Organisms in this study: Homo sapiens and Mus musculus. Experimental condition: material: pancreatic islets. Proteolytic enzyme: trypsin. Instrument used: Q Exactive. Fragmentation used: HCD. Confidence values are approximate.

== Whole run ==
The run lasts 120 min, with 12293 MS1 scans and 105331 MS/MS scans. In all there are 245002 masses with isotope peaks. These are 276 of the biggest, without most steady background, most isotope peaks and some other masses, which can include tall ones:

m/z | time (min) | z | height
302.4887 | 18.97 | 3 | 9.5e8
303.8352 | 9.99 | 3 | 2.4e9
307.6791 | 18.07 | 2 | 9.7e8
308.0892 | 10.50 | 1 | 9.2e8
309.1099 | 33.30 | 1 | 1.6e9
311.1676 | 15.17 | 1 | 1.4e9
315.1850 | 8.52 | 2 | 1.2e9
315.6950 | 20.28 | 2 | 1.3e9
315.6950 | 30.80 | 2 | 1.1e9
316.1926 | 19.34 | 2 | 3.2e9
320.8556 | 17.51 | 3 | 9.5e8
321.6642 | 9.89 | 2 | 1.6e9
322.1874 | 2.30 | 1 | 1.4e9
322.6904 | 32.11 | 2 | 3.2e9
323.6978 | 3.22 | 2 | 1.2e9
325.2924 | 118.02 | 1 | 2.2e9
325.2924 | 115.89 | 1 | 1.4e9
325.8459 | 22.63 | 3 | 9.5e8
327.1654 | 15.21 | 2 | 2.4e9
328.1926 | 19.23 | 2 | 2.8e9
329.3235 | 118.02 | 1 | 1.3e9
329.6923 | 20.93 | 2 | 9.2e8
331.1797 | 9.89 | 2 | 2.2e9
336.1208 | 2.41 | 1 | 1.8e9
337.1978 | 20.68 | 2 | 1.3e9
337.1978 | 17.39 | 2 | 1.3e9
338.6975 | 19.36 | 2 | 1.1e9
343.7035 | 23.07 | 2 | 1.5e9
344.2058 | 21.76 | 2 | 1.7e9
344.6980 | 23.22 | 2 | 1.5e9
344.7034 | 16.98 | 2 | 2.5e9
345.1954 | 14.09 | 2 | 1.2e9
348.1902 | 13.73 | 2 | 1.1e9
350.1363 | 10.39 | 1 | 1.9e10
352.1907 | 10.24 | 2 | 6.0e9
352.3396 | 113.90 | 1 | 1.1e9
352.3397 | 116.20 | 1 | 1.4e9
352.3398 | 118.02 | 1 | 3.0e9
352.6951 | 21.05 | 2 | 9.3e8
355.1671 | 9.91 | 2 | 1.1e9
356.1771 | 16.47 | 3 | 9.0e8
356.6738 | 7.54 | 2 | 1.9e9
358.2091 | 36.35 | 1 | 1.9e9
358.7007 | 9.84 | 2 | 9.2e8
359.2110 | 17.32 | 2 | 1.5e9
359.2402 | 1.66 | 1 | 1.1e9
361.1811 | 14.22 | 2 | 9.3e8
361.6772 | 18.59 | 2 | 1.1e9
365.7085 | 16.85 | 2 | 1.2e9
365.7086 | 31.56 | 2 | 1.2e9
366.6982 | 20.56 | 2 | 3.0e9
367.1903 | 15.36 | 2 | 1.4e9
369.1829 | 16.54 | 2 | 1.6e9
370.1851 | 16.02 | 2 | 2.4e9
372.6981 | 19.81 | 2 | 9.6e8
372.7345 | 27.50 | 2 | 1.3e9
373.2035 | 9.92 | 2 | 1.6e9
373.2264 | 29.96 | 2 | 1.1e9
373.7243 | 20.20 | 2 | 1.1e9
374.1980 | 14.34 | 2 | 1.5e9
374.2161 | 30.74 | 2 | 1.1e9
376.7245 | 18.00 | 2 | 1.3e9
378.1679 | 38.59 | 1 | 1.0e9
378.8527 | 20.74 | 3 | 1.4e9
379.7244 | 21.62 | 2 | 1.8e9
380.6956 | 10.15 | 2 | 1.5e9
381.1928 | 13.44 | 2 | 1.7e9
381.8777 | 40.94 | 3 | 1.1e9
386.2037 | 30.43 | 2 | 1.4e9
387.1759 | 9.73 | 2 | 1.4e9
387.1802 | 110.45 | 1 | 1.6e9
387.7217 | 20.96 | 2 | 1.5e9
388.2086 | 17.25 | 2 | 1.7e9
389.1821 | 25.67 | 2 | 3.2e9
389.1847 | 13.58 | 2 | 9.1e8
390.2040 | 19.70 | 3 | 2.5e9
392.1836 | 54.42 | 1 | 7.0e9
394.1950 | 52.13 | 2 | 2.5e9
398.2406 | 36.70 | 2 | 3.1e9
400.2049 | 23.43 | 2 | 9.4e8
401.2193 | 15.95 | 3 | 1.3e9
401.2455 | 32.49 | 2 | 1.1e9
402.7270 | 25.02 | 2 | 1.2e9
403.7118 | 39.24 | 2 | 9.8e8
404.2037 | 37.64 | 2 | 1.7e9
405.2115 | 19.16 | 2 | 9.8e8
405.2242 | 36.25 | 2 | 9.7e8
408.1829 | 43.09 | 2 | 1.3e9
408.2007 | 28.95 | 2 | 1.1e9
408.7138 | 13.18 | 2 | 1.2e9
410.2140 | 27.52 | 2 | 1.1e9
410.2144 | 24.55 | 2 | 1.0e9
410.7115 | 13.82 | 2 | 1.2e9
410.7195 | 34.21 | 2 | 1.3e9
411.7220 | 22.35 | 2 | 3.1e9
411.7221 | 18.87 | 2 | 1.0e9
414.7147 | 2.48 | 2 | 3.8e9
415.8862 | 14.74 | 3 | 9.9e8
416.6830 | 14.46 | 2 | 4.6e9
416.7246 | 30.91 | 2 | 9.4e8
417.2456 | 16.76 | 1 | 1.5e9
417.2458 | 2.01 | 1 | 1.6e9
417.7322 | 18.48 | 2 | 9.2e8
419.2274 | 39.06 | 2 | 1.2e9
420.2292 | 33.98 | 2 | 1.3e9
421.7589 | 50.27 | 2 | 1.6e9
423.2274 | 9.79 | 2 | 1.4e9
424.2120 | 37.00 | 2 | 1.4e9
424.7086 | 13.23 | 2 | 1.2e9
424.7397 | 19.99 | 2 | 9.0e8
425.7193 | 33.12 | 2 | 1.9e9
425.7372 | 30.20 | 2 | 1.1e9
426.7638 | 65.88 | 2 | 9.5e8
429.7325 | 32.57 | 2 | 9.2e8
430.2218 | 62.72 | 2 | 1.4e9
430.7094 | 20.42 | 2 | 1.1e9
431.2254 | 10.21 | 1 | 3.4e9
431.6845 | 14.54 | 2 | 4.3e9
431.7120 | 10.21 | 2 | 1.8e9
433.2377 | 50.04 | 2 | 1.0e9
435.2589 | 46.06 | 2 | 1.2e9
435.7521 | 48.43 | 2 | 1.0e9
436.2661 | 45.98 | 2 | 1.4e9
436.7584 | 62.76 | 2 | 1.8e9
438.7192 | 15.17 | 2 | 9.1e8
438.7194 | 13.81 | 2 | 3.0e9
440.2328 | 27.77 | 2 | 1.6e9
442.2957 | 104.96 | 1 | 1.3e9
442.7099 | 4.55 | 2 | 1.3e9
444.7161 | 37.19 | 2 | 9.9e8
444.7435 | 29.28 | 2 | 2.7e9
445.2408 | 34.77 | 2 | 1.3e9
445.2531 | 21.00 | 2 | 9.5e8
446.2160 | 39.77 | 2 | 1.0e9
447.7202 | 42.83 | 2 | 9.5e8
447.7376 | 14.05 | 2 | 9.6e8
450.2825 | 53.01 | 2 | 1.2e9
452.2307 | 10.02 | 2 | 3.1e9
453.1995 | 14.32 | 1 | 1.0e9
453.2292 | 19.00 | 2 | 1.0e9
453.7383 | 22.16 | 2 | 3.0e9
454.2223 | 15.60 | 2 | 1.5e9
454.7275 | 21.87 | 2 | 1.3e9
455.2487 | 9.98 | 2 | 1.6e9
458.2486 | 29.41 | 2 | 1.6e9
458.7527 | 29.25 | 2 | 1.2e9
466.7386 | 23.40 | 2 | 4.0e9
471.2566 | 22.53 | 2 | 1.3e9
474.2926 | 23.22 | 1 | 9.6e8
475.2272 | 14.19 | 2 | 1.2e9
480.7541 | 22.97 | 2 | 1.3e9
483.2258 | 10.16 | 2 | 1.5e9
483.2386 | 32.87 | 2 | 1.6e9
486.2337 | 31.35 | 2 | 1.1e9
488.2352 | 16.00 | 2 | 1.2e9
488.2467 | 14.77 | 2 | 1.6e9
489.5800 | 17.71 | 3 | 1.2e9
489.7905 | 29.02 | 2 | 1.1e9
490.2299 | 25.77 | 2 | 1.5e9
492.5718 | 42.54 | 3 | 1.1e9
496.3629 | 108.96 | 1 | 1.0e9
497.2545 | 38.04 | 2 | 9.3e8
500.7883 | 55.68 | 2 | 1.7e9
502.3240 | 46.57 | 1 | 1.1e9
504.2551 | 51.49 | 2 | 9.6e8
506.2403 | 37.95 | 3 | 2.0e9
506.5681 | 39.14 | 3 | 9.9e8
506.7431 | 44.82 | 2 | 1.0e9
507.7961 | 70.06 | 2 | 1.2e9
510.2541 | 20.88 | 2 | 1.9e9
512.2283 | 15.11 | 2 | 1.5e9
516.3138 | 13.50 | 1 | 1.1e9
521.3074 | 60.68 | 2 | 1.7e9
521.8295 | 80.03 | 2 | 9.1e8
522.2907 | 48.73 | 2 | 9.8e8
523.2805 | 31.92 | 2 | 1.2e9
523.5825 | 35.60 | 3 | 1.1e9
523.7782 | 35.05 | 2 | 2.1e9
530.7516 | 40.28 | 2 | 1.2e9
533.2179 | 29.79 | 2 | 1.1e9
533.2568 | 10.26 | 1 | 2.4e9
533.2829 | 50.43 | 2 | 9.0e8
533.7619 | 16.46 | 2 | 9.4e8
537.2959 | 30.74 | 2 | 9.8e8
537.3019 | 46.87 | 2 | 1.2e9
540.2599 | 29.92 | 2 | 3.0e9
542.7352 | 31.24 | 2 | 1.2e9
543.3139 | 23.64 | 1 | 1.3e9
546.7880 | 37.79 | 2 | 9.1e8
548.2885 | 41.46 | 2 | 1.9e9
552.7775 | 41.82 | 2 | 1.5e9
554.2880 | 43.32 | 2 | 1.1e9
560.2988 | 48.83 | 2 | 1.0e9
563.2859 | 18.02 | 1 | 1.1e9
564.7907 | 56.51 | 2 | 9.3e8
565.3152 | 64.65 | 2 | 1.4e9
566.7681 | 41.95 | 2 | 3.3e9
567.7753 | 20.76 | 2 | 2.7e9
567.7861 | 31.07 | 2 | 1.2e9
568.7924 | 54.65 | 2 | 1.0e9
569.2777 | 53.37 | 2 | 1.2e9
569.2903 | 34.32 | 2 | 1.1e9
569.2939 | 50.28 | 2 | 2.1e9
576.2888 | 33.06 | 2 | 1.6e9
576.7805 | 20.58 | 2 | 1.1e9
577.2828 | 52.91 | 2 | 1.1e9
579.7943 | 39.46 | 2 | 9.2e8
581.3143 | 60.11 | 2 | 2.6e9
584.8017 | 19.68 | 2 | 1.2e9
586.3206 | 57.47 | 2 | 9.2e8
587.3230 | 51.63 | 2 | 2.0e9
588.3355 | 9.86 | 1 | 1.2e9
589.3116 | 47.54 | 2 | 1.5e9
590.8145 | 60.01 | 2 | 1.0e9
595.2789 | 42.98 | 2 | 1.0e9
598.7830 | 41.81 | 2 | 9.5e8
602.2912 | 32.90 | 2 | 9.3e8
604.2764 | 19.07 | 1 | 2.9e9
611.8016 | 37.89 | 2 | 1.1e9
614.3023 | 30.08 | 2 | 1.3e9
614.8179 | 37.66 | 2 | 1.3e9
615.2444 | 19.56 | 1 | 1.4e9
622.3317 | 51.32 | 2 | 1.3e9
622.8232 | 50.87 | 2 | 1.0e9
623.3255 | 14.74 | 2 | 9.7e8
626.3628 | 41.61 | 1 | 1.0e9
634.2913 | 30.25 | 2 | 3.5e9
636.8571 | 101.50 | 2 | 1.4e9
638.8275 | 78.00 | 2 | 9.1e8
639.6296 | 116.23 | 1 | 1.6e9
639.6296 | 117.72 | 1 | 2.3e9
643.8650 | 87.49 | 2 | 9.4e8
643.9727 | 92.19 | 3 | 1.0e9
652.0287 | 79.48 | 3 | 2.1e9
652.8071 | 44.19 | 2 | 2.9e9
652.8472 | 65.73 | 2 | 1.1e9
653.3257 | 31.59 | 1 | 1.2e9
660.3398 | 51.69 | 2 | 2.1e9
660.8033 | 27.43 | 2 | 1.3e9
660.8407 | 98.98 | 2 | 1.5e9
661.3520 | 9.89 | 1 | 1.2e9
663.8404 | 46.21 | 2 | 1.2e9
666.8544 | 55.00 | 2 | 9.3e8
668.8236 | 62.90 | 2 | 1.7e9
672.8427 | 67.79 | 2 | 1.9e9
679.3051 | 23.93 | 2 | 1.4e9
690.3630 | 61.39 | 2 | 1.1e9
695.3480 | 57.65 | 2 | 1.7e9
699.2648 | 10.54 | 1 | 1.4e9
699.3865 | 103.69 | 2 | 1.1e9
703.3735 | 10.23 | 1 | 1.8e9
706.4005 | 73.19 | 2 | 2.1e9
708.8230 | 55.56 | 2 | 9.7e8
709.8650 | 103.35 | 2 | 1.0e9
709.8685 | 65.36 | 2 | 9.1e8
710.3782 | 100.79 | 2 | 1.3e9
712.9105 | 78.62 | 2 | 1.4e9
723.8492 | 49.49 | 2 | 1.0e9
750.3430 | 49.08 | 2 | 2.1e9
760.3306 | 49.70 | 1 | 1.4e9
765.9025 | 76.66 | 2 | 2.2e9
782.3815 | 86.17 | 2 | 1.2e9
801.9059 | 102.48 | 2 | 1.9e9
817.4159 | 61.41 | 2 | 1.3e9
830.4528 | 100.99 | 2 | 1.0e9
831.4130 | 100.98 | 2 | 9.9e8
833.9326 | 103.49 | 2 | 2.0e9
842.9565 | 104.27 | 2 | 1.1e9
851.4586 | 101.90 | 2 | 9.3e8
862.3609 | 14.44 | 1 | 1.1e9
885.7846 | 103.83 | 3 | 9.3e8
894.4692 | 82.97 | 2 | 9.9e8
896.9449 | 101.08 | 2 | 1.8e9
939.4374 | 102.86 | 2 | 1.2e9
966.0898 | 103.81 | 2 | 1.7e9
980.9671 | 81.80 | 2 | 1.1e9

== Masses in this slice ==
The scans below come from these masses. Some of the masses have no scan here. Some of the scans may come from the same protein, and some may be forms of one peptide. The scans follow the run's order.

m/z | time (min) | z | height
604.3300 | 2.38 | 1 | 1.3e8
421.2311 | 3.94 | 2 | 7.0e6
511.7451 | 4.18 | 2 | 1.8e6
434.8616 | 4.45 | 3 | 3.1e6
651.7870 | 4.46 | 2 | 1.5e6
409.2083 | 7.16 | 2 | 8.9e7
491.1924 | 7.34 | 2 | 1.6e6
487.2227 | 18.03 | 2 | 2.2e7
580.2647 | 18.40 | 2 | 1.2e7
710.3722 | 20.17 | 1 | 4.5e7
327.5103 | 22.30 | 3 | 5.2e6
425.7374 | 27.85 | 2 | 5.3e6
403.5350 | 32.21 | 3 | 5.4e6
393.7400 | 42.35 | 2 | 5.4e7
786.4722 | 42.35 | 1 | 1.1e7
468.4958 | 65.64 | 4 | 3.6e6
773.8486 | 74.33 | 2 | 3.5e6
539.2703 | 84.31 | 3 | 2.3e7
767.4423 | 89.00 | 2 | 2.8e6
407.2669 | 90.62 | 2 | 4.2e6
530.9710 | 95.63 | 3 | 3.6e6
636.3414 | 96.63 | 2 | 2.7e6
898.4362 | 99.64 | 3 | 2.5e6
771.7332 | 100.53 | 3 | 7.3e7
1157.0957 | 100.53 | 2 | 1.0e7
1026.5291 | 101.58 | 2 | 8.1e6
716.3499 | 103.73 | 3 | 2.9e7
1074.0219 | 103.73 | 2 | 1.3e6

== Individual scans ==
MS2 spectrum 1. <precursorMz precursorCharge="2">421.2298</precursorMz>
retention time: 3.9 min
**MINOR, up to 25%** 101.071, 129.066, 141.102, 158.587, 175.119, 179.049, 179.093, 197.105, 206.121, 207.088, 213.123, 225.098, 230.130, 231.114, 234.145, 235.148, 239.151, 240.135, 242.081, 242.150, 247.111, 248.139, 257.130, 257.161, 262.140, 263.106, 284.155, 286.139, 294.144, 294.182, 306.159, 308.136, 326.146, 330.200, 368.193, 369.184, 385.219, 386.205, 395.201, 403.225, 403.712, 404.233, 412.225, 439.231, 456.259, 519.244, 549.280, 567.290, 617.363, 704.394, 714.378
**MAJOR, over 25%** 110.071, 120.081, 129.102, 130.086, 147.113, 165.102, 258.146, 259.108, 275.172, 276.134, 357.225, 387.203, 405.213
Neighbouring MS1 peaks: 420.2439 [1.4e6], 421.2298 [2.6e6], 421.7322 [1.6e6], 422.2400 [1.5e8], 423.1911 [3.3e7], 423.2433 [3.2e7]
Interpreted peaks: {"immonium Q": 101.071, "immonium H": 110.071, "y1-H2O": 129.102, "y1-NH3": 130.086, "y1": 147.113, "a2": 197.105, "b2-H2O": 207.088, "b2": 225.098, "y2-H2O": 257.161, "y2-NH3": 258.146, "y2": 275.172, "b3-H2O": 308.136, "b3": 326.146, "y3-H2O": 385.219, "y3-NH3": 386.205, "p-H2O²⁺": 412.225, "b4": 439.231, "b5-H2O": 549.280, "b5": 567.290, "y5": 617.363, "y6": 704.394}
Proposed peptide: HSTIQQK, 99%
Protein: Arf-GAP with coiled-coil, ANK repeat and PH domain-containing protein 2 (ACAP2, Q15057)

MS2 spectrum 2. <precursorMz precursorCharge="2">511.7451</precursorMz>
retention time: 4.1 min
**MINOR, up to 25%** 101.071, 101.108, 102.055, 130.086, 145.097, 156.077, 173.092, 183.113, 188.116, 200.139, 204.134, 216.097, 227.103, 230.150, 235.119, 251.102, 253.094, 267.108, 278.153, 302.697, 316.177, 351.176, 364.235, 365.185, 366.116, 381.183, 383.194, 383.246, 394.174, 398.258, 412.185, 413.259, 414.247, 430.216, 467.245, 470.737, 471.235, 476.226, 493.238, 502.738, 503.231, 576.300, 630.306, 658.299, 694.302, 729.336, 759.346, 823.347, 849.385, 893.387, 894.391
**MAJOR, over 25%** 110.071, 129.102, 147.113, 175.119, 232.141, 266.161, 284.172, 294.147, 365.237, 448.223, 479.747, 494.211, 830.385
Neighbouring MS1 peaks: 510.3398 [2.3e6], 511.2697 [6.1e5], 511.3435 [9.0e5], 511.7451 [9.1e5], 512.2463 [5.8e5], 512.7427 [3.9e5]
Interpreted peaks: {"a1": 101.108, "immonium E": 102.055, "y1-H2O": 129.102, "y1-NH3": 130.086, "y1": 147.113, "b2-NH3": 183.113, "b2": 200.139, "y2-CH4SO": 230.150, "y2": 294.147, "y3": 365.185, "b4-NH3": 383.194, "y7²⁺": 412.185, "y4-H2O": 476.226, "p-CH4SO²⁺": 479.747, "p-H2O²⁺": 502.738, "p-NH3²⁺": 503.231, "a6": 630.306, "b6": 658.299, "y6": 694.302, "b7": 729.336, "y7-CH4SO": 759.346, "y7": 823.347, "y8-CH4SO": 830.385, "y8": 894.391}
Proposed peptide: KAEAEEAM[Oxidation]K, 99%
Protein: Laminin subunit gamma-2 (LAMC2, Q13753)

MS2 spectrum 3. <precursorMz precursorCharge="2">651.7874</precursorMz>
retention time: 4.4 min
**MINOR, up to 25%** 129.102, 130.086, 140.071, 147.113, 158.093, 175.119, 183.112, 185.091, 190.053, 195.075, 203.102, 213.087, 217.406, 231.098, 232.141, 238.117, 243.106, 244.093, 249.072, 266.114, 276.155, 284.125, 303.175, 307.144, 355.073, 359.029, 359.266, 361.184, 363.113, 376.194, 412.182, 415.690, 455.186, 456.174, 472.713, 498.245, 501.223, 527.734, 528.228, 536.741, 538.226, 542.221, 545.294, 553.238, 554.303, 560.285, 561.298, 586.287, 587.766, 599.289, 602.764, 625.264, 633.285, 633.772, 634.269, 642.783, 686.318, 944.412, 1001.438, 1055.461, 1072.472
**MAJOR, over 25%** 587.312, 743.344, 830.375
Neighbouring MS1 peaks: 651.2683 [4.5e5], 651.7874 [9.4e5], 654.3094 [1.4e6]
Interpreted peaks: {"y1-NH3": 158.093, "y1": 175.119, "a2": 203.102, "b2-H2O": 213.087, "b2": 231.098, "y2": 232.141, "int(AGN)": 243.106, "b3-H2O": 284.125, "y3": 361.184, "y8²⁺": 415.690, "b5-H2O": 455.186, "b5-NH3": 456.174, "y9²⁺": 472.713, "y4": 498.245, "y10²⁺": 501.223, "y11-H2O²⁺": 527.734, "y11-NH3²⁺": 528.228, "y11²⁺": 536.741, "b6-H2O": 542.221, "y5": 599.289, "p-H2O²⁺": 642.783, "y6": 686.318, "y7": 743.344, "y8": 830.375, "y9": 944.412, "y10": 1001.438, "y11": 1072.472}
Proposed peptide: ETAGNSGSTHEGR, 99%
Protein: Spermatogenesis-defective protein 39 homolog (VIPAS39, Q9H9C1)

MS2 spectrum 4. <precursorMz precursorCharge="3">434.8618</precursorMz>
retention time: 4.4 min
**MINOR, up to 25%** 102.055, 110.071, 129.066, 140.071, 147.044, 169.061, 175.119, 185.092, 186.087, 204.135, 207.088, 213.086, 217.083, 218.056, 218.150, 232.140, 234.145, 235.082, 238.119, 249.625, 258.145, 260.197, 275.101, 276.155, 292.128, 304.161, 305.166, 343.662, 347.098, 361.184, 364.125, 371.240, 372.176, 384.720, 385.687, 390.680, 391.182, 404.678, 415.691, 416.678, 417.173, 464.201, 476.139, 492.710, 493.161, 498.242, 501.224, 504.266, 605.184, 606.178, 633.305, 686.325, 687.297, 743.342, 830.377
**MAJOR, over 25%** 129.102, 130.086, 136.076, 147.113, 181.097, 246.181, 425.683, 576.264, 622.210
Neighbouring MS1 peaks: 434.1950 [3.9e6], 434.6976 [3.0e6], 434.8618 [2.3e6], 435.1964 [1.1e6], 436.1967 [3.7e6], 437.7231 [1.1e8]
The same neutral mass as scan 3, in a different charge state and at about the same time. Recurring here: scan 3's y2, y3, y4, y6, y7, y8, y8²⁺ and y10²⁺.
Interpreted peaks: {"a1": 102.055, "immonium H": 110.071, "y1": 175.119, "y3²⁺": 181.097, "b2-H2O": 213.086, "y2": 232.140, "y4²⁺": 249.625, "y6²⁺": 343.662, "y3": 361.184, "y7²⁺": 372.176, "y8²⁺": 415.691, "y9-NH3²⁺": 464.201, "y10-NH3²⁺": 492.710, "y4": 498.242, "y10²⁺": 501.224, "y6": 686.325, "y7": 743.342, "y8": 830.377}
Proposed peptide: ETAGNSGSTHEGR, 99%
Protein: Spermatogenesis-defective protein 39 homolog (VIPAS39, Q9H9C1)

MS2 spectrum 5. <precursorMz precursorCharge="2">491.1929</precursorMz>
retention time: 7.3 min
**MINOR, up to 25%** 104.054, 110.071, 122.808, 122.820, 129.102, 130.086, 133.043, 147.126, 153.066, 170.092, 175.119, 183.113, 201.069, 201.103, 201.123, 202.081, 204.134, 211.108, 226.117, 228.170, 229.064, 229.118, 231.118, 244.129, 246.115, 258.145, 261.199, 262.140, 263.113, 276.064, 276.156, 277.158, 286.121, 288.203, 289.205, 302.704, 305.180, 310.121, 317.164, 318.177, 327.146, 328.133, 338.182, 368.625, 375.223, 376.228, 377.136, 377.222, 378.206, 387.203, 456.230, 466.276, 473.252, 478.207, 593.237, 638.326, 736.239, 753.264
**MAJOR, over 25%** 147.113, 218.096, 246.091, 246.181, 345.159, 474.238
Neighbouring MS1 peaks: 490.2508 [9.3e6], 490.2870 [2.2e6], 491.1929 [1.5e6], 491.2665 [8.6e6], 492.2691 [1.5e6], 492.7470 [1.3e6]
Interpreted peaks: {"y1-H2O": 129.102, "y1-NH3": 130.086, "immonium C(cam)": 133.043, "y1": 147.113, "a2": 201.123, "y2": 204.134, "b2-H2O": 211.108, "b2": 229.118, "y3": 318.177, "y6-NH3²⁺": 368.625, "y6²⁺": 377.136, "y4": 478.207, "y5": 593.237, "y6-NH3": 736.239, "y6": 753.264}
Proposed peptide: EVC[Carbamidomethyl]DC[Carbamidomethyl]NGK, 99%
Protein: Laminin subunit gamma-2 (LAMC2, Q13753)

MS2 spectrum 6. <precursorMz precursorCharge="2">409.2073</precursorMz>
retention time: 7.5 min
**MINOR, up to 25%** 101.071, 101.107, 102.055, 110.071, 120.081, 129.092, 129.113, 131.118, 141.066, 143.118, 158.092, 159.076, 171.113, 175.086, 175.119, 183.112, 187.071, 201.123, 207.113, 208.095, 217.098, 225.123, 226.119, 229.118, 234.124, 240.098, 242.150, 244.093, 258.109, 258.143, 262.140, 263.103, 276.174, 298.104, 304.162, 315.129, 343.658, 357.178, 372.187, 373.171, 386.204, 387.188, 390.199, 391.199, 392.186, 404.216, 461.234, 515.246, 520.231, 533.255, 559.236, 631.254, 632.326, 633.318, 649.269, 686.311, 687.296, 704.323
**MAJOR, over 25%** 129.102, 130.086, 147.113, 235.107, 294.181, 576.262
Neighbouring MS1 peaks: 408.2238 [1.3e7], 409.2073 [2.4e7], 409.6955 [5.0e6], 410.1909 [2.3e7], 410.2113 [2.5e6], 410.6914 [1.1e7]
Interpreted peaks: {"immonium Q": 101.071, "immonium K": 101.107, "y1-H2O": 129.102, "y1-NH3": 130.086, "y1": 147.113, "b2-NH3": 225.123, "b2": 242.150, "y2": 262.140, "int(QDA)": 315.129, "y6-H2O²⁺": 343.658, "b3": 357.178, "y3-H2O": 372.187, "y3-NH3": 373.171, "y3": 390.199, "y4": 461.234, "y5-NH3": 559.236, "y5": 576.262, "y6-H2O": 686.311, "y6-NH3": 687.296, "y6": 704.323}
Proposed peptide: IQDAQDK, 99%
Protein: Perilipin-2 (PLIN2, Q99541)

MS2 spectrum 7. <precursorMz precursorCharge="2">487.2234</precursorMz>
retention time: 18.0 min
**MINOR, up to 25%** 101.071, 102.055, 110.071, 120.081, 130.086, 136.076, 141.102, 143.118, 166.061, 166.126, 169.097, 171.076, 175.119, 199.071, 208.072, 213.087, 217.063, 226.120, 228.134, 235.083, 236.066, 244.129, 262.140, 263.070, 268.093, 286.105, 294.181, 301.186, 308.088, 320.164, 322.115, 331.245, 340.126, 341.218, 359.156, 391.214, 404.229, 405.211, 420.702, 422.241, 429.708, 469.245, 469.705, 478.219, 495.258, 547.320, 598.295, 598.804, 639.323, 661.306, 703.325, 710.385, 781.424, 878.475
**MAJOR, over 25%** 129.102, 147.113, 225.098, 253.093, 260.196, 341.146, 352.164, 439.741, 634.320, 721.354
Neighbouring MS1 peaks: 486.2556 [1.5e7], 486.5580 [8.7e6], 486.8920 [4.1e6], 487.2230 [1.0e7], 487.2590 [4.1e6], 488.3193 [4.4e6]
Interpreted peaks: {"immonium Q": 101.071, "immonium H": 110.071, "immonium F": 120.081, "y1-H2O": 129.102, "y1-NH3": 130.086, "y1": 147.113, "a2": 225.098, "b2-H2O": 235.083, "b2": 253.093, "y2": 294.181, "b3-H2O": 322.115, "b3": 340.126, "int(PDQ)": 341.146, "y3-H2O": 404.229, "y3-NH3": 405.211, "y7-H2O²⁺": 420.702, "y3": 422.241, "y7²⁺": 429.708, "p-H2O²⁺": 478.219, "y5": 634.320, "y6": 721.354}
Proposed peptide: DHSPDQFK, 99%
Protein: Enoyl-[acyl-carrier-protein] reductase, mitochondrial (MECR, Q9BV79)

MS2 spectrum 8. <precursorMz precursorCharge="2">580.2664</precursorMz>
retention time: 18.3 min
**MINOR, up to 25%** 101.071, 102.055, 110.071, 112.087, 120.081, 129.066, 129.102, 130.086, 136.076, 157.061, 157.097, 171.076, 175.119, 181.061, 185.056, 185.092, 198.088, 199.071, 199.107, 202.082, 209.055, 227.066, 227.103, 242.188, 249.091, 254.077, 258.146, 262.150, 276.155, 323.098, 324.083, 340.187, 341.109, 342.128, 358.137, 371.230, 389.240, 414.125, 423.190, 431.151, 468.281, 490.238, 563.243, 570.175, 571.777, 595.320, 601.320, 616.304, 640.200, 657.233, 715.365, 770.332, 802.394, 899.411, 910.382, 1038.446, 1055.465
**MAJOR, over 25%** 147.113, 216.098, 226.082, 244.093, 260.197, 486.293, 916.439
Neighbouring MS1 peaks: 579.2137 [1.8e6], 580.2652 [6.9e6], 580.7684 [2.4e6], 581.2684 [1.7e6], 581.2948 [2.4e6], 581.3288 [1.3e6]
Interpreted peaks: {"immonium E": 102.055, "y1-H2O": 129.102, "y1-NH3": 130.086, "y1": 147.113, "int(PE-CO)": 199.107, "int(NS)": 202.082, "a2": 216.098, "b2-H2O": 226.082, "b2-NH3": 227.066, "int(PE)": 227.103, "y2-H2O": 242.188, "b2": 244.093, "y2": 260.197, "int(PEL)": 340.187, "b3-NH3": 341.109, "int(DPE)": 342.128, "b3": 358.137, "y3-H2O": 371.230, "y3": 389.240, "int(NSND)": 431.151, "y4-H2O": 468.281, "y4": 486.293, "y5": 601.320, "y6": 715.365, "y7": 802.394, "y8-NH3": 899.411, "y8": 916.439}
Proposed peptide: NENSNDPELK, 99%
Protein: DnaJ homolog subfamily C member 10 (DNAJC10, Q8IXB1)

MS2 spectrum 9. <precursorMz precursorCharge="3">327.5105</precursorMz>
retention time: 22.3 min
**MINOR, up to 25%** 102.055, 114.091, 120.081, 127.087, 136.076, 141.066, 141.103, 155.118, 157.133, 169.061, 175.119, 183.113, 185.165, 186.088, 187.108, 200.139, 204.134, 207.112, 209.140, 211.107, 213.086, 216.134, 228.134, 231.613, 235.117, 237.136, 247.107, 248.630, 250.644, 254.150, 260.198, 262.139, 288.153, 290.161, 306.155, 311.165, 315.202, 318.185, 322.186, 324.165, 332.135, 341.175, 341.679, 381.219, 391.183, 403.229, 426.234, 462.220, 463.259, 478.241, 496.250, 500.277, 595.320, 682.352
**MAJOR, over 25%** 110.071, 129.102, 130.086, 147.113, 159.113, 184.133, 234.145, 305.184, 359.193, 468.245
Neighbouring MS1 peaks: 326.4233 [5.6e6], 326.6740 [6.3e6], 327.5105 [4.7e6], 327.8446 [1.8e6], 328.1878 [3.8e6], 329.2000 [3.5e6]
Interpreted peaks: {"immonium H": 110.071, "y1-H2O": 129.102, "y1-NH3": 130.086, "y1": 147.113, "b2-NH3": 169.061, "b2": 186.088, "y4²⁺": 248.630, "y2": 262.139, "int(SVH-H2O)": 306.155, "int(SVH)": 324.165, "y6²⁺": 341.679, "y3": 359.193, "b5-NH3": 468.245, "y4-H2O": 478.241, "y4": 496.250, "y5": 595.320, "y6": 682.352}
Proposed peptide: ANISVHPDK, 99%
Protein: General transcription factor 3C polypeptide 5 (GTF3C5, Q9Y5Q8)

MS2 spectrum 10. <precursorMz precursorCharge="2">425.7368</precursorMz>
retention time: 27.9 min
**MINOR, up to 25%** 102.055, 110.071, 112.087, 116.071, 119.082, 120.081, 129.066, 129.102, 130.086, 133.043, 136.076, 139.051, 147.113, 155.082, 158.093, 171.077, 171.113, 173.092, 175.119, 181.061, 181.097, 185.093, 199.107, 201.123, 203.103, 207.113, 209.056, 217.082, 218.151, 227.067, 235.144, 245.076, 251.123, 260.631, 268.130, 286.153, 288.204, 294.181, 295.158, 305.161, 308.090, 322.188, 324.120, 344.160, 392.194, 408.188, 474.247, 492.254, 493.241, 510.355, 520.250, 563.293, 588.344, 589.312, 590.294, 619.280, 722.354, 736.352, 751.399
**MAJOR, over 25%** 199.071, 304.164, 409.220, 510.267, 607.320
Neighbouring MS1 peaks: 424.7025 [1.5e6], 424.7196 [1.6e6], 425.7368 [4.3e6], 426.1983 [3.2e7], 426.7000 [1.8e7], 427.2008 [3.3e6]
Interpreted peaks: {"immonium E": 102.055, "y1-H2O": 129.102, "y1-NH3": 130.086, "immonium Y": 136.076, "y1": 147.113, "y2-NH3": 201.123, "y2": 218.151, "a2": 235.144, "y5-NH3²⁺": 286.153, "b4": 520.250, "y5": 588.344, "y6": 751.399}
Proposed peptide: VYEQLAK, 90%
Protein: Protein UXT (UXT, Q9UBK9)

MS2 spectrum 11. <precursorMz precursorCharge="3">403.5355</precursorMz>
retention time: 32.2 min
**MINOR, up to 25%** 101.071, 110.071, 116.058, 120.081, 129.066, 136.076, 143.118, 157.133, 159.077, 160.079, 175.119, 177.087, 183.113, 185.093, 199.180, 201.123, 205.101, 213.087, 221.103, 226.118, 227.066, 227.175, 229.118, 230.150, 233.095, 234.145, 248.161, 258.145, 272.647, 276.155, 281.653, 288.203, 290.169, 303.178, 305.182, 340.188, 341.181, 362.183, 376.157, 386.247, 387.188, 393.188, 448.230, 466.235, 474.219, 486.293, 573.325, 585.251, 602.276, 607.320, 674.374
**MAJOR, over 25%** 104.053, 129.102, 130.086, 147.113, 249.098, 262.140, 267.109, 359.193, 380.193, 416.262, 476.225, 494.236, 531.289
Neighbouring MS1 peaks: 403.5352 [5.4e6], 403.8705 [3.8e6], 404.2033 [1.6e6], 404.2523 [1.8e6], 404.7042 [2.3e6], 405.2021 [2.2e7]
Interpreted peaks: {"immonium Q": 101.071, "immonium H": 110.071, "y1-H2O": 129.102, "y1-NH3": 130.086, "y1": 147.113, "int(DP-CO)": 185.093, "int(DP)": 213.087, "b2-H2O": 249.098, "y2": 262.140, "b2": 267.109, "y3-H2O": 341.181, "y3": 359.193, "b3-H2O": 362.183, "b3": 380.193, "y4": 474.219, "b4-H2O": 476.225, "b4": 494.236, "y5-NH3": 585.251, "y5": 602.276, "b5": 607.320}
Proposed peptide: EHLNIQDPDK, 99%
Protein: Spermatogenesis-defective protein 39 homolog (VIPAS39, Q9H9C1)

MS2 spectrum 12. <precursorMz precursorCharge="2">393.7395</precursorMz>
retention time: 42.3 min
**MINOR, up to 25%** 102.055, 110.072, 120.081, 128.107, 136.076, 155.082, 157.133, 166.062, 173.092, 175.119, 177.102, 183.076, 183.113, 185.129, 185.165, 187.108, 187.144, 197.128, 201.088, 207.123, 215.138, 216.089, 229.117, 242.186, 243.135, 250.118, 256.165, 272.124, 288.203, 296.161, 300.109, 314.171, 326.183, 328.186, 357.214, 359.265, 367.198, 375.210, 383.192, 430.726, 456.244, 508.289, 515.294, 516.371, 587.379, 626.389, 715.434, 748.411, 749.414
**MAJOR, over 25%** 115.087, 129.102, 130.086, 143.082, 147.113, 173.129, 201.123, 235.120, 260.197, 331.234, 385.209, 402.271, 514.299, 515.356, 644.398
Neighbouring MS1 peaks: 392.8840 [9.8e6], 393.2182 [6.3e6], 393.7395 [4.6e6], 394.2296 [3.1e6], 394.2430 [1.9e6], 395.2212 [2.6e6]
Interpreted peaks: {"immonium E": 102.055, "a2": 115.087, "y1-H2O": 129.102, "y1-NH3": 130.086, "b2": 143.082, "y1": 147.113, "y2-H2O": 242.186, "int(ALA)": 256.165, "y2": 260.197, "b3": 272.124, "int(EAL-H2O)": 296.161, "int(EAL)": 314.171, "y3": 331.234, "int(AEAL)": 385.209, "b5": 456.244, "y5": 515.356, "y6-H2O": 626.389, "y6": 644.398, "y7": 715.434}
Proposed peptide: AAEALALK, 95%
Protein: DBF4-type zinc finger-containing protein 2 homolog (Zdbf2, Q5SS00, Mus musculus)

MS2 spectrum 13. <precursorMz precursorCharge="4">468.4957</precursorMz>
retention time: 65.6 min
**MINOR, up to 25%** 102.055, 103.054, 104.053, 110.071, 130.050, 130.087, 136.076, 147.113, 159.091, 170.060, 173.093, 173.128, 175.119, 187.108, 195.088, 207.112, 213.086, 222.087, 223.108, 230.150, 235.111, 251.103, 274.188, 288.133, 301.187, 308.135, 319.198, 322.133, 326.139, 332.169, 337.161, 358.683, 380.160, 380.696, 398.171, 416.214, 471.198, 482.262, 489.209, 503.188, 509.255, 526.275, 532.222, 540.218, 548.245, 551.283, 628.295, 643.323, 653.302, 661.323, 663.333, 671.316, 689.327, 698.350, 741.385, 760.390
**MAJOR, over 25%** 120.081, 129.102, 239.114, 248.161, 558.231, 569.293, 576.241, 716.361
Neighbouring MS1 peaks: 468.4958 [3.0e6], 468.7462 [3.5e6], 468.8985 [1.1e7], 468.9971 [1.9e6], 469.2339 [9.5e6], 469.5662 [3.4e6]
Interpreted peaks: {"a1": 102.055, "immonium H": 110.071, "b1": 130.050, "immonium W": 159.091, "y1": 175.119, "y5²⁺": 332.169, "y6²⁺": 380.696, "b4": 416.214, "y8²⁺": 509.255, "y4": 526.275, "b6": 628.295, "y5": 663.333, "b7": 741.385, "y6": 760.390}
Proposed peptide: [Acetyl]-SGTKPDILWAPHHVDR, 98%
Protein: GATOR2 complex protein MIOS (MIOS, Q9NXC5)

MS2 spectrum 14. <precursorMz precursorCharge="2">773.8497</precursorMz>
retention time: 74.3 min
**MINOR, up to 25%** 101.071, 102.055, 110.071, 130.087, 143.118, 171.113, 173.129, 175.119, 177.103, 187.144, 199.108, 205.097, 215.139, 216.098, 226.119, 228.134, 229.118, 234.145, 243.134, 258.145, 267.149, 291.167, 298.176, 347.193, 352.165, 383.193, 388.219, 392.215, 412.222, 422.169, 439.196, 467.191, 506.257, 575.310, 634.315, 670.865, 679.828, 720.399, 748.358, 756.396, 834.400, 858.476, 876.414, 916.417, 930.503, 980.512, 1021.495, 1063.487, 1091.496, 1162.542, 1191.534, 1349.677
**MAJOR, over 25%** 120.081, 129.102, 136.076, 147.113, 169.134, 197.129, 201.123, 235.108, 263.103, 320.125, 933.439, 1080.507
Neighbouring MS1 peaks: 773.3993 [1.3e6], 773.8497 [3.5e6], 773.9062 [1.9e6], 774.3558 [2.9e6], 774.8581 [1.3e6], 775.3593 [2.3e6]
Interpreted peaks: {"immonium Q": 101.071, "immonium F": 120.081, "y1-H2O": 129.102, "y1-NH3": 130.087, "y1": 147.113, "int(FG-CO)": 177.103, "int(FG)": 205.097, "int(NT)": 216.098, "y2": 234.145, "a2": 235.108, "b2": 263.103, "y3": 291.167, "b3": 320.125, "int(FGF)": 352.165, "y4": 392.215, "a4": 439.196, "b4": 467.191, "y5": 506.257, "y6": 634.315, "y7": 748.358, "y8": 876.414, "y9-NH3": 916.417, "y9": 933.439, "y10-NH3": 1063.487, "y10": 1080.507}
Proposed peptide: DFGFFGQNQNTGSK, 99%
Protein: DnaJ homolog subfamily B member 9 (DNAJB9, Q9UBS3)

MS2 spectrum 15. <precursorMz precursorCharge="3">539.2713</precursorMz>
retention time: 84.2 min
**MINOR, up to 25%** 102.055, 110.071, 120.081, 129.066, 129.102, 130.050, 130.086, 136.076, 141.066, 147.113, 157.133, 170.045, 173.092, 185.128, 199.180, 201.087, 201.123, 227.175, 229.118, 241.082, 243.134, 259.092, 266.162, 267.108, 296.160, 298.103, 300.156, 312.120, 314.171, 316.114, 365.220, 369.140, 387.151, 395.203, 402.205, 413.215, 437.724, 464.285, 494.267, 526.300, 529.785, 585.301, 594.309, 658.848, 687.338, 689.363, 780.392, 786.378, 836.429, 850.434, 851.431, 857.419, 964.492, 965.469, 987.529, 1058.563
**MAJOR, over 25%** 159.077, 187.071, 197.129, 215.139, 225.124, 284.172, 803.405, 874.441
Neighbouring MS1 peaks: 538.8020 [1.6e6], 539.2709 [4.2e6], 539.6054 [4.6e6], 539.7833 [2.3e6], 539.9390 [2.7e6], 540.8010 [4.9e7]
Interpreted peaks: none made
Proposed peptide: unknown

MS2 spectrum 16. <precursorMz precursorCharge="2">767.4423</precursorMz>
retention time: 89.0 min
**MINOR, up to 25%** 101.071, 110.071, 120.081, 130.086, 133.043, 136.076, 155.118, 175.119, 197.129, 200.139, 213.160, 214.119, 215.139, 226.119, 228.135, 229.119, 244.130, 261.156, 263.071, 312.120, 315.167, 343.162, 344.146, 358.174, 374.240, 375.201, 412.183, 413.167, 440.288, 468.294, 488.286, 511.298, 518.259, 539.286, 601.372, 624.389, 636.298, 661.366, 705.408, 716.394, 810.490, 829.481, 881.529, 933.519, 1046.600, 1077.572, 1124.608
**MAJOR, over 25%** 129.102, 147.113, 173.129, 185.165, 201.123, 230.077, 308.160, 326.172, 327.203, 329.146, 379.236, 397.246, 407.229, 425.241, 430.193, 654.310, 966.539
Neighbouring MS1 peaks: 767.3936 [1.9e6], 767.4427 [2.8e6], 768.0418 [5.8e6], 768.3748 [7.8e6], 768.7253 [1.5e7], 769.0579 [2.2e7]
Interpreted peaks: {"immonium Q": 101.071, "immonium H": 110.071, "y1-H2O": 129.102, "y1-NH3": 130.086, "y1": 147.113, "a2": 185.165, "b2": 213.160, "y2-NH3": 244.130, "y2": 261.156, "b3": 327.203, "y3-NH3": 358.174, "y3": 375.201, "b4": 440.288, "y4": 488.286, "y9-NH3²⁺": 539.286, "y5": 601.372, "y11²⁺": 661.366, "b6": 705.408, "y6": 716.394, "y7": 829.481, "b8": 933.519, "y8": 966.539, "b9": 1046.600, "y9-NH3": 1077.572}
Proposed peptide: LVNLQHLDLLNNK, 99%
Protein: Leucine-rich repeat-containing protein 59 (LRRC59, Q96AG4)

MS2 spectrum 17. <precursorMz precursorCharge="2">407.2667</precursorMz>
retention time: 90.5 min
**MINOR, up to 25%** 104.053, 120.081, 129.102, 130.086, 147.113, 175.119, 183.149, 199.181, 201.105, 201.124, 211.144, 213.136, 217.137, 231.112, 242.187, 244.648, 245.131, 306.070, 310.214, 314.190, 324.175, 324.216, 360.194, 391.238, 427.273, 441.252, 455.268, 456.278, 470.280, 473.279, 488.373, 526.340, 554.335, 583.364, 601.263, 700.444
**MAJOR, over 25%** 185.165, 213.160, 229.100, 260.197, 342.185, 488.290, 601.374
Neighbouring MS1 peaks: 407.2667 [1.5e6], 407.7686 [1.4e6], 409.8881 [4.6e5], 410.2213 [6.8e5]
Interpreted peaks: {"immonium M": 104.053, "y1-H2O": 129.102, "y1-NH3": 130.086, "y1": 147.113, "int(LP-CO)": 183.149, "a2": 185.165, "int(PM-CO)": 201.105, "int(LP)": 211.144, "b2": 213.160, "int(MI-CO)": 217.137, "int(PM)": 229.100, "y2-H2O": 242.187, "y4²⁺": 244.648, "int(MI)": 245.131, "y2": 260.197, "int(VLP)": 310.214, "int(LPM)": 342.185, "y3": 391.238, "int(VLPM)": 441.252, "int(LPMI)": 455.268, "y4-H2O": 470.280, "y4": 488.290, "a5": 526.340, "b5": 554.335, "y5": 601.374, "y6": 700.444}
Proposed peptide: LVLPMIK, 95%
Protein: Importin-5 (IPO5, O00410)

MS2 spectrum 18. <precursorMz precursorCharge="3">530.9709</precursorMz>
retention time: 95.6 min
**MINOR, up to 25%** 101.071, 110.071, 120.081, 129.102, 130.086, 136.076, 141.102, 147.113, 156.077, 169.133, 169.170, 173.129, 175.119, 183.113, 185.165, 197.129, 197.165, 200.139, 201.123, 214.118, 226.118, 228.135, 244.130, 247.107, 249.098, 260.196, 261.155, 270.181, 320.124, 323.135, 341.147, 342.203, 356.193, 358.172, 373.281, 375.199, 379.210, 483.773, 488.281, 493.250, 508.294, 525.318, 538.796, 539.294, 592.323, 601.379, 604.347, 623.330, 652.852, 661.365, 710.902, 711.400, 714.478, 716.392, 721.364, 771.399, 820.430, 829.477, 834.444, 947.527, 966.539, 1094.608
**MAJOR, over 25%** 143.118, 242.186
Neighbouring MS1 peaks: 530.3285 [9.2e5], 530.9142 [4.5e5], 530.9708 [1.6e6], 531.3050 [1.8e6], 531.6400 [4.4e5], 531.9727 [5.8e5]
Against scan 16, the neutral mass is about 57.02 Da heavier. Shared peaks include that scan's y1, y2, y3, y4, y6, y7, y8 and y11²⁺. Shifted by that mass: scan 16's b2 to 270.181.
Interpreted peaks: {"immonium Q": 101.071, "immonium H": 110.071, "y1-H2O": 129.102, "y1-NH3": 130.086, "a1": 143.118, "y1": 147.113, "int(NL-CO)": 200.139, "int(VN)": 214.118, "int(NL)": 228.135, "a2": 242.186, "y2-NH3": 244.130, "y2": 261.155, "b2": 270.181, "int(LDL)": 342.203, "int(NLQ)": 356.193, "y3-NH3": 358.172, "y3": 375.199, "int(LQH)": 379.210, "y8²⁺": 483.773, "y4": 488.281, "int(NLQH)": 493.250, "y9-H2O²⁺": 538.796, "y9-NH3²⁺": 539.294, "y10²⁺": 604.347, "y11-NH3²⁺": 652.852, "y11²⁺": 661.365, "y12²⁺": 710.902, "y12²⁺ 13C": 711.400, "y6": 716.392, "y7": 829.477, "y8": 966.539, "y9": 1094.608}
Proposed peptide: [Carbamidomethyl]-LVNLQHLDLLNNK, 85%; or another sequence or form, 15%
Protein: Leucine-rich repeat-containing protein 59 (LRRC59, Q96AG4)

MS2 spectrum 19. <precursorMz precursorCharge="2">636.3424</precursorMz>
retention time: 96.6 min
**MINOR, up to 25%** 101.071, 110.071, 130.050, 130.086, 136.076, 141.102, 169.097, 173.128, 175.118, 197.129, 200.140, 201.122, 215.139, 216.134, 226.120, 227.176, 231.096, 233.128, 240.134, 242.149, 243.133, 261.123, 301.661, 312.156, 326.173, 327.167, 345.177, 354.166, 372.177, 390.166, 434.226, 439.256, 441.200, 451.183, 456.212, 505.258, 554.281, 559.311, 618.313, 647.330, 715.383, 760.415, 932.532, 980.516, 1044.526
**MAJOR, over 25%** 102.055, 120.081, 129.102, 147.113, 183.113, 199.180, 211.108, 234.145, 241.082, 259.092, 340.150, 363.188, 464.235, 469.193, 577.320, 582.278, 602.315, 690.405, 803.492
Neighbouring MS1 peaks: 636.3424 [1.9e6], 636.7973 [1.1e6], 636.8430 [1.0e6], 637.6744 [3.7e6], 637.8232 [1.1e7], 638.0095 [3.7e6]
Interpreted peaks: {"a1": 102.055, "y1-H2O": 129.102, "y1-NH3": 130.086, "y1": 147.113, "int(LT-H2O)": 197.129, "int(LI-CO)": 199.180, "a2": 201.122, "b2-H2O": 211.108, "int(LT)": 215.139, "y2-H2O": 216.134, "int(LI)": 227.176, "int(TE)": 231.096, "y2": 234.145, "int(E[Dehydrated]E)": 241.082, "int(EL)": 243.133, "a3": 312.156, "b3": 340.150, "y3-H2O": 345.177, "int(E[Dehydrated]EL)": 354.166, "y3": 363.188, "a4": 441.200, "b4-H2O": 451.183, "y4": 464.235, "b4": 469.193, "a5": 554.281, "y5-H2O": 559.311, "y5": 577.320, "b5": 582.278, "y6": 690.405, "y7": 803.492, "y8": 932.532}
Proposed peptide: EVE[Dehydrated]ELILTESK, 45%; or E[Dehydrated]VEELILTESK, 40%
Too few site-determining ions to place the modification firmly.
Protein: Apoptosis inhibitor 5 (API5, Q9BZZ5)

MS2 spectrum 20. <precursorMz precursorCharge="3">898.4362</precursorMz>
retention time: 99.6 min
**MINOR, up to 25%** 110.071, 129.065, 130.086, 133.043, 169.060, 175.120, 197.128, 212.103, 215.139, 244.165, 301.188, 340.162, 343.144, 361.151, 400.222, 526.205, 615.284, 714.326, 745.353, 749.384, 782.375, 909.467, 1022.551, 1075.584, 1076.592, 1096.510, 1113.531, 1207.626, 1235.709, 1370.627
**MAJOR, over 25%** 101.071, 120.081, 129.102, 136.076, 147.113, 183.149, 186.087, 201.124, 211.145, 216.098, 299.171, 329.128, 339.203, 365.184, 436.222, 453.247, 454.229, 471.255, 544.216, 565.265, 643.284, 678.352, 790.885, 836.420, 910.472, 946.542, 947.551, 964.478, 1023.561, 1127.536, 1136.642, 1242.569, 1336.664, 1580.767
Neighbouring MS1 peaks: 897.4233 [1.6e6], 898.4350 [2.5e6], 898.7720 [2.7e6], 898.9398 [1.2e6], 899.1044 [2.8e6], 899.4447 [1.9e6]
Interpreted peaks: {"immonium Q": 101.071, "y1-H2O": 129.102, "y1-NH3": 130.086, "immonium C(cam)": 133.043, "immonium Y": 136.076, "y1": 147.113, "b2-NH3": 169.060, "int(PL-CO)": 183.149, "b2": 186.087, "int(VP)": 197.128, "int(PL)": 211.145, "int(LT)": 215.139, "int(SQ)": 216.098, "b3": 299.171, "int(PAC[Carbamidomethyl])": 329.128, "int(PLQ)": 339.203, "y3": 365.184, "b4": 400.222, "y4": 436.222, "b5-H2O": 453.247, "b5-NH3": 454.229, "b5": 471.255, "int(PAC[Carbamidomethyl]SQ)": 544.216, "y5": 565.265, "int(PAC[Carbamidomethyl]SQV)": 643.284, "y6": 678.352, "int(PLQDYQ)": 745.353, "y7": 749.384, "y14-NH3²⁺": 782.375, "y14²⁺": 790.885, "y8": 836.420, "y9": 964.478, "b11-NH3": 1096.510, "b11": 1113.531, "y10": 1127.536, "y11": 1242.569, "y12": 1370.627, "y14": 1580.767}
Proposed peptide: GQLTAPAC[Carbamidomethyl]SQVPLQDYQSALEASMK, 99%
Protein: Enoyl-[acyl-carrier-protein] reductase, mitochondrial (MECR, Q9BV79)

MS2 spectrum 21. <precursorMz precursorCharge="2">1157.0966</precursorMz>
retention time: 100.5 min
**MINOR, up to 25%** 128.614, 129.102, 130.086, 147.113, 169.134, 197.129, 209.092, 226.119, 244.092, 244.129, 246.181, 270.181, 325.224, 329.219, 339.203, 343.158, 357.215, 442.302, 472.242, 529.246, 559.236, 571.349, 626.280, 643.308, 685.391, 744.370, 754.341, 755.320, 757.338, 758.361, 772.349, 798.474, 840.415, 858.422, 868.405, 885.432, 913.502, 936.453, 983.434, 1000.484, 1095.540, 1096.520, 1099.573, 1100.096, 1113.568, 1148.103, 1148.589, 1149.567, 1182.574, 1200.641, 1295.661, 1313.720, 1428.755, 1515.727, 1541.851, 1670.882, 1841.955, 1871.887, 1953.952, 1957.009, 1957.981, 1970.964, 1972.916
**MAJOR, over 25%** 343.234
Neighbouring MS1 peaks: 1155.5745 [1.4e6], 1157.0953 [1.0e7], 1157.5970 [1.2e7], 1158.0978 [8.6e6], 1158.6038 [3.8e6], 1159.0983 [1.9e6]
Interpreted peaks: {"y1-H2O": 129.102, "y1-NH3": 130.086, "y1": 147.113, "int(VP-CO)": 169.134, "int(VP)": 197.129, "b2-H2O": 226.119, "int(NE)": 244.092, "b2": 244.129, "y2": 246.181, "y3-H2O": 325.224, "a3": 329.219, "b3-H2O": 339.203, "y3": 343.234, "b3": 357.215, "y4": 442.302, "b4": 472.242, "y5": 571.349, "b6-NH3": 626.280, "b6": 643.308, "y6": 685.391, "b7-H2O": 754.341, "b7-NH3": 755.320, "b14²⁺": 758.361, "b7": 772.349, "y7": 798.474, "b8-NH3": 868.405, "b8": 885.432, "y8": 913.502, "b17²⁺": 936.453, "b9-NH3": 983.434, "b10-H2O": 1095.540, "b10-NH3": 1096.520, "y20²⁺": 1099.573, "p-H2O²⁺": 1148.103, "p-NH3²⁺": 1148.589, "b11-H2O": 1182.574, "y11": 1200.641, "b12-H2O": 1295.661, "y12": 1313.720, "y13": 1428.755, "b14": 1515.727, "y14": 1541.851, "y15": 1670.882, "y17": 1841.955, "b17": 1871.887, "b18-NH3": 1953.952, "y18": 1957.009, "b18": 1970.964}
Proposed peptide: DKLDGNELDLSLSDLNEVPVK, 99%
Protein: Leucine-rich repeat-containing protein 59 (LRRC59, Q96AG4)

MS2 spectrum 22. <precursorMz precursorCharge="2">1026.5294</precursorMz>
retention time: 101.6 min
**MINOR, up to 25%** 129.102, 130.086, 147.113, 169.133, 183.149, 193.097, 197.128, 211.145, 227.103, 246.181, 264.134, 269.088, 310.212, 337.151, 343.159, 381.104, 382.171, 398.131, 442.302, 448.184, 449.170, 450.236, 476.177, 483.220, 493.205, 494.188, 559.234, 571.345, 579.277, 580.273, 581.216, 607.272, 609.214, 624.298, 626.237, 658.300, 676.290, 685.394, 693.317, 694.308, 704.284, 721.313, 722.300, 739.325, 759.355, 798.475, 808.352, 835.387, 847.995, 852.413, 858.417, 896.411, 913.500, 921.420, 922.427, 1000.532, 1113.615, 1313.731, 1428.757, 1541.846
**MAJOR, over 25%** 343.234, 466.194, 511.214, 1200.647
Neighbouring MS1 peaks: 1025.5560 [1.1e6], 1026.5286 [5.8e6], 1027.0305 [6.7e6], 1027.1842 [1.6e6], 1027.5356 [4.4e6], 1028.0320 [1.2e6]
Against scan 21, this peptide measures about 261.13 Da lighter. Shared peaks include scan 21's y5, y6, y7, y8, y11, y12, y13 and y14. Moved by the same mass: that scan's b6 to 382.171 (b4 here), b7 to 511.214 (b5 here), b8 to 624.298 (b6 here).
Interpreted peaks: {"y1-H2O": 129.102, "y1-NH3": 130.086, "y1": 147.113, "int(VP-CO)": 169.133, "b2-H2O": 193.097, "int(VP)": 197.128, "y2": 246.181, "int(D[Dehydrated]GN)": 269.088, "int(DLN)": 343.159, "y3": 343.234, "b4": 382.171, "int(D[Dehydrated]GNE)": 398.131, "y4": 442.302, "a5": 483.220, "b5-H2O": 493.205, "b5-NH3": 494.188, "b5": 511.214, "y5": 571.345, "b6-NH3": 607.272, "b6": 624.298, "y6": 685.394, "b7-H2O": 721.313, "b7-NH3": 722.300, "b7": 739.325, "y7": 798.475, "b8-NH3": 835.387, "b8": 852.413, "y8": 913.500, "y9": 1000.532, "y10": 1113.615, "y11": 1200.647, "y12": 1313.731, "y13": 1428.757, "y14": 1541.846}
Proposed peptide: LD[Dehydrated]GNELDLSLSDLNEVPVK, 85%; or another sequence or form, 15%
Protein: Leucine-rich repeat-containing protein 59 (LRRC59, Q96AG4)

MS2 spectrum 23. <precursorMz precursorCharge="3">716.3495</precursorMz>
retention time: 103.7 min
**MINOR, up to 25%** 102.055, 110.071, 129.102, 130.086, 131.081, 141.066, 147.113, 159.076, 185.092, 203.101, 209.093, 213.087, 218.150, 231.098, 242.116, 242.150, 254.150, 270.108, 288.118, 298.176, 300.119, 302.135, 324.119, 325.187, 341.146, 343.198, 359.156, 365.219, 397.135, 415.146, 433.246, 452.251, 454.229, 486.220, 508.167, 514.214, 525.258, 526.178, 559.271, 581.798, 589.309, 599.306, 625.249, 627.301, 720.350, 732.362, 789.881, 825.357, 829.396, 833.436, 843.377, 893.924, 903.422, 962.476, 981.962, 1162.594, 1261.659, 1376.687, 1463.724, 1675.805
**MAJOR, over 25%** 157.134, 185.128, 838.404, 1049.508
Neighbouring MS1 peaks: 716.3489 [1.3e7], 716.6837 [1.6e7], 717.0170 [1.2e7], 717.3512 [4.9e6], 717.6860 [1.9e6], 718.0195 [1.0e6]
Interpreted peaks: {"immonium E": 102.055, "immonium H": 110.071, "y1-H2O": 129.102, "y1-NH3": 130.086, "int(GT-CO)": 131.081, "int(GT-H2O)": 141.066, "y1": 147.113, "a2": 157.134, "int(GT)": 159.076, "int(PD-CO)": 185.092, "b2": 185.128, "int(TE-CO)": 203.101, "int(PD)": 213.087, "y2": 218.150, "int(TE)": 231.098, "b3": 242.150, "int(GTE-H2O)": 270.108, "int(GTE)": 288.118, "int(PDS)": 300.119, "int(SDV)": 302.135, "b4-H2O": 325.187, "b4": 343.198, "y3": 365.219, "int(PDSD)": 415.146, "y4": 452.251, "b5-H2O": 454.229, "int(PDSDV)": 514.214, "y9²⁺": 525.258, "y10²⁺": 581.798, "y5": 589.309, "int(PDSDVL)": 627.301, "y6": 720.350, "y13²⁺": 732.362, "y14²⁺": 789.881, "y15-H2O²⁺": 829.396, "y7": 833.436, "y15²⁺": 838.404, "y16-H2O²⁺": 893.924, "y8": 962.476, "y18²⁺": 981.962, "y9": 1049.508, "y10": 1162.594, "y11": 1261.659, "y12": 1376.687, "y13": 1463.724, "y15": 1675.805}
Proposed peptide: AIGTEPDSDVLSEIMHSFAK, 99%
Protein: Importin-5 (IPO5, O00410)

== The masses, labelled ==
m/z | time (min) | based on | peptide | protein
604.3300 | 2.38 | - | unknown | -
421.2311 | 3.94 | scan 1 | HSTIQQK | ACAP2
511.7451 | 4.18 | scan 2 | KAEAEEAM[Oxidation]K | LAMC2
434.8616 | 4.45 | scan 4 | ETAGNSGSTHEGR | VIPAS39
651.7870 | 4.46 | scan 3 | ETAGNSGSTHEGR | VIPAS39
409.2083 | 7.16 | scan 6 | IQDAQDK | PLIN2
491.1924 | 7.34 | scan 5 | EVC[Carbamidomethyl]DC[Carbamidomethyl]NGK | LAMC2
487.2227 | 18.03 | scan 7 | DHSPDQFK | MECR
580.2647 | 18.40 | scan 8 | NENSNDPELK | DNAJC10
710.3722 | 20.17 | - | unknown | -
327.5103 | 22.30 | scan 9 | ANISVHPDK | GTF3C5
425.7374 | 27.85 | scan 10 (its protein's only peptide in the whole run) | VYEQLAK | UXT (rests on one peptide)
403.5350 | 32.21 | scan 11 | EHLNIQDPDK | VIPAS39
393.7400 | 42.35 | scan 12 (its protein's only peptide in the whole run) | AAEALALK | Zdbf2 (rests on one peptide)
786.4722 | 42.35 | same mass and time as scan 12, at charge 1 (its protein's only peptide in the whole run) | AAEALALK | Zdbf2 (rests on one peptide)
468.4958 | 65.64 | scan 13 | [Acetyl]-SGTKPDILWAPHHVDR | MIOS
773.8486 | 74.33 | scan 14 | DFGFFGQNQNTGSK | DNAJB9
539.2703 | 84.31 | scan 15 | unknown | -
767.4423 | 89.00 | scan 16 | LVNLQHLDLLNNK | LRRC59
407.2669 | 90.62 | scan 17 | LVLPMIK | IPO5
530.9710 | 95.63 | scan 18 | [Carbamidomethyl]-LVNLQHLDLLNNK | LRRC59
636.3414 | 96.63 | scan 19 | EVE[Dehydrated]ELILTESK (site uncertain) | API5
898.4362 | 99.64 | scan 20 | GQLTAPAC[Carbamidomethyl]SQVPLQDYQSALEASMK | MECR
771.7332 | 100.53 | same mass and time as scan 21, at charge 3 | DKLDGNELDLSLSDLNEVPVK | LRRC59
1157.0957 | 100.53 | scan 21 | DKLDGNELDLSLSDLNEVPVK | LRRC59
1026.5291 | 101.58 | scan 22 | LD[Dehydrated]GNELDLSLSDLNEVPVK | LRRC59
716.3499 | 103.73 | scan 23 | AIGTEPDSDVLSEIMHSFAK | IPO5
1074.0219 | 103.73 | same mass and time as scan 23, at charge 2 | AIGTEPDSDVLSEIMHSFAK | IPO5

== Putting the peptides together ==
- Scans 2 and 5: 2 peptides of Laminin subunit gamma-2 (LAMC2, Q13753). These scans cover residues 26-33 and 966-974 of its 1193 residues.
- Scans 3, 4 and 11: 2 peptides of Spermatogenesis-defective protein 39 homolog (VIPAS39, Q9H9C1). These scans cover residues 73-85 and 260-269 of its 493 residues.
- Scans 7 and 20: 2 peptides of Enoyl-[acyl-carrier-protein] reductase, mitochondrial (MECR, Q9BV79). These scans cover residues 318-325 and 338-362 of its 373 residues.
- Scans 16, 18, 21 and 22: 3 peptides of Leucine-rich repeat-containing protein 59 (LRRC59, Q96AG4). These scans cover residues 13-33 and 84-96 of its 307 residues.
- Scans 17 and 23: 2 peptides of Importin-5 (IPO5, O00410). These scans cover residues 354-360 and 756-775 of its 1097 residues.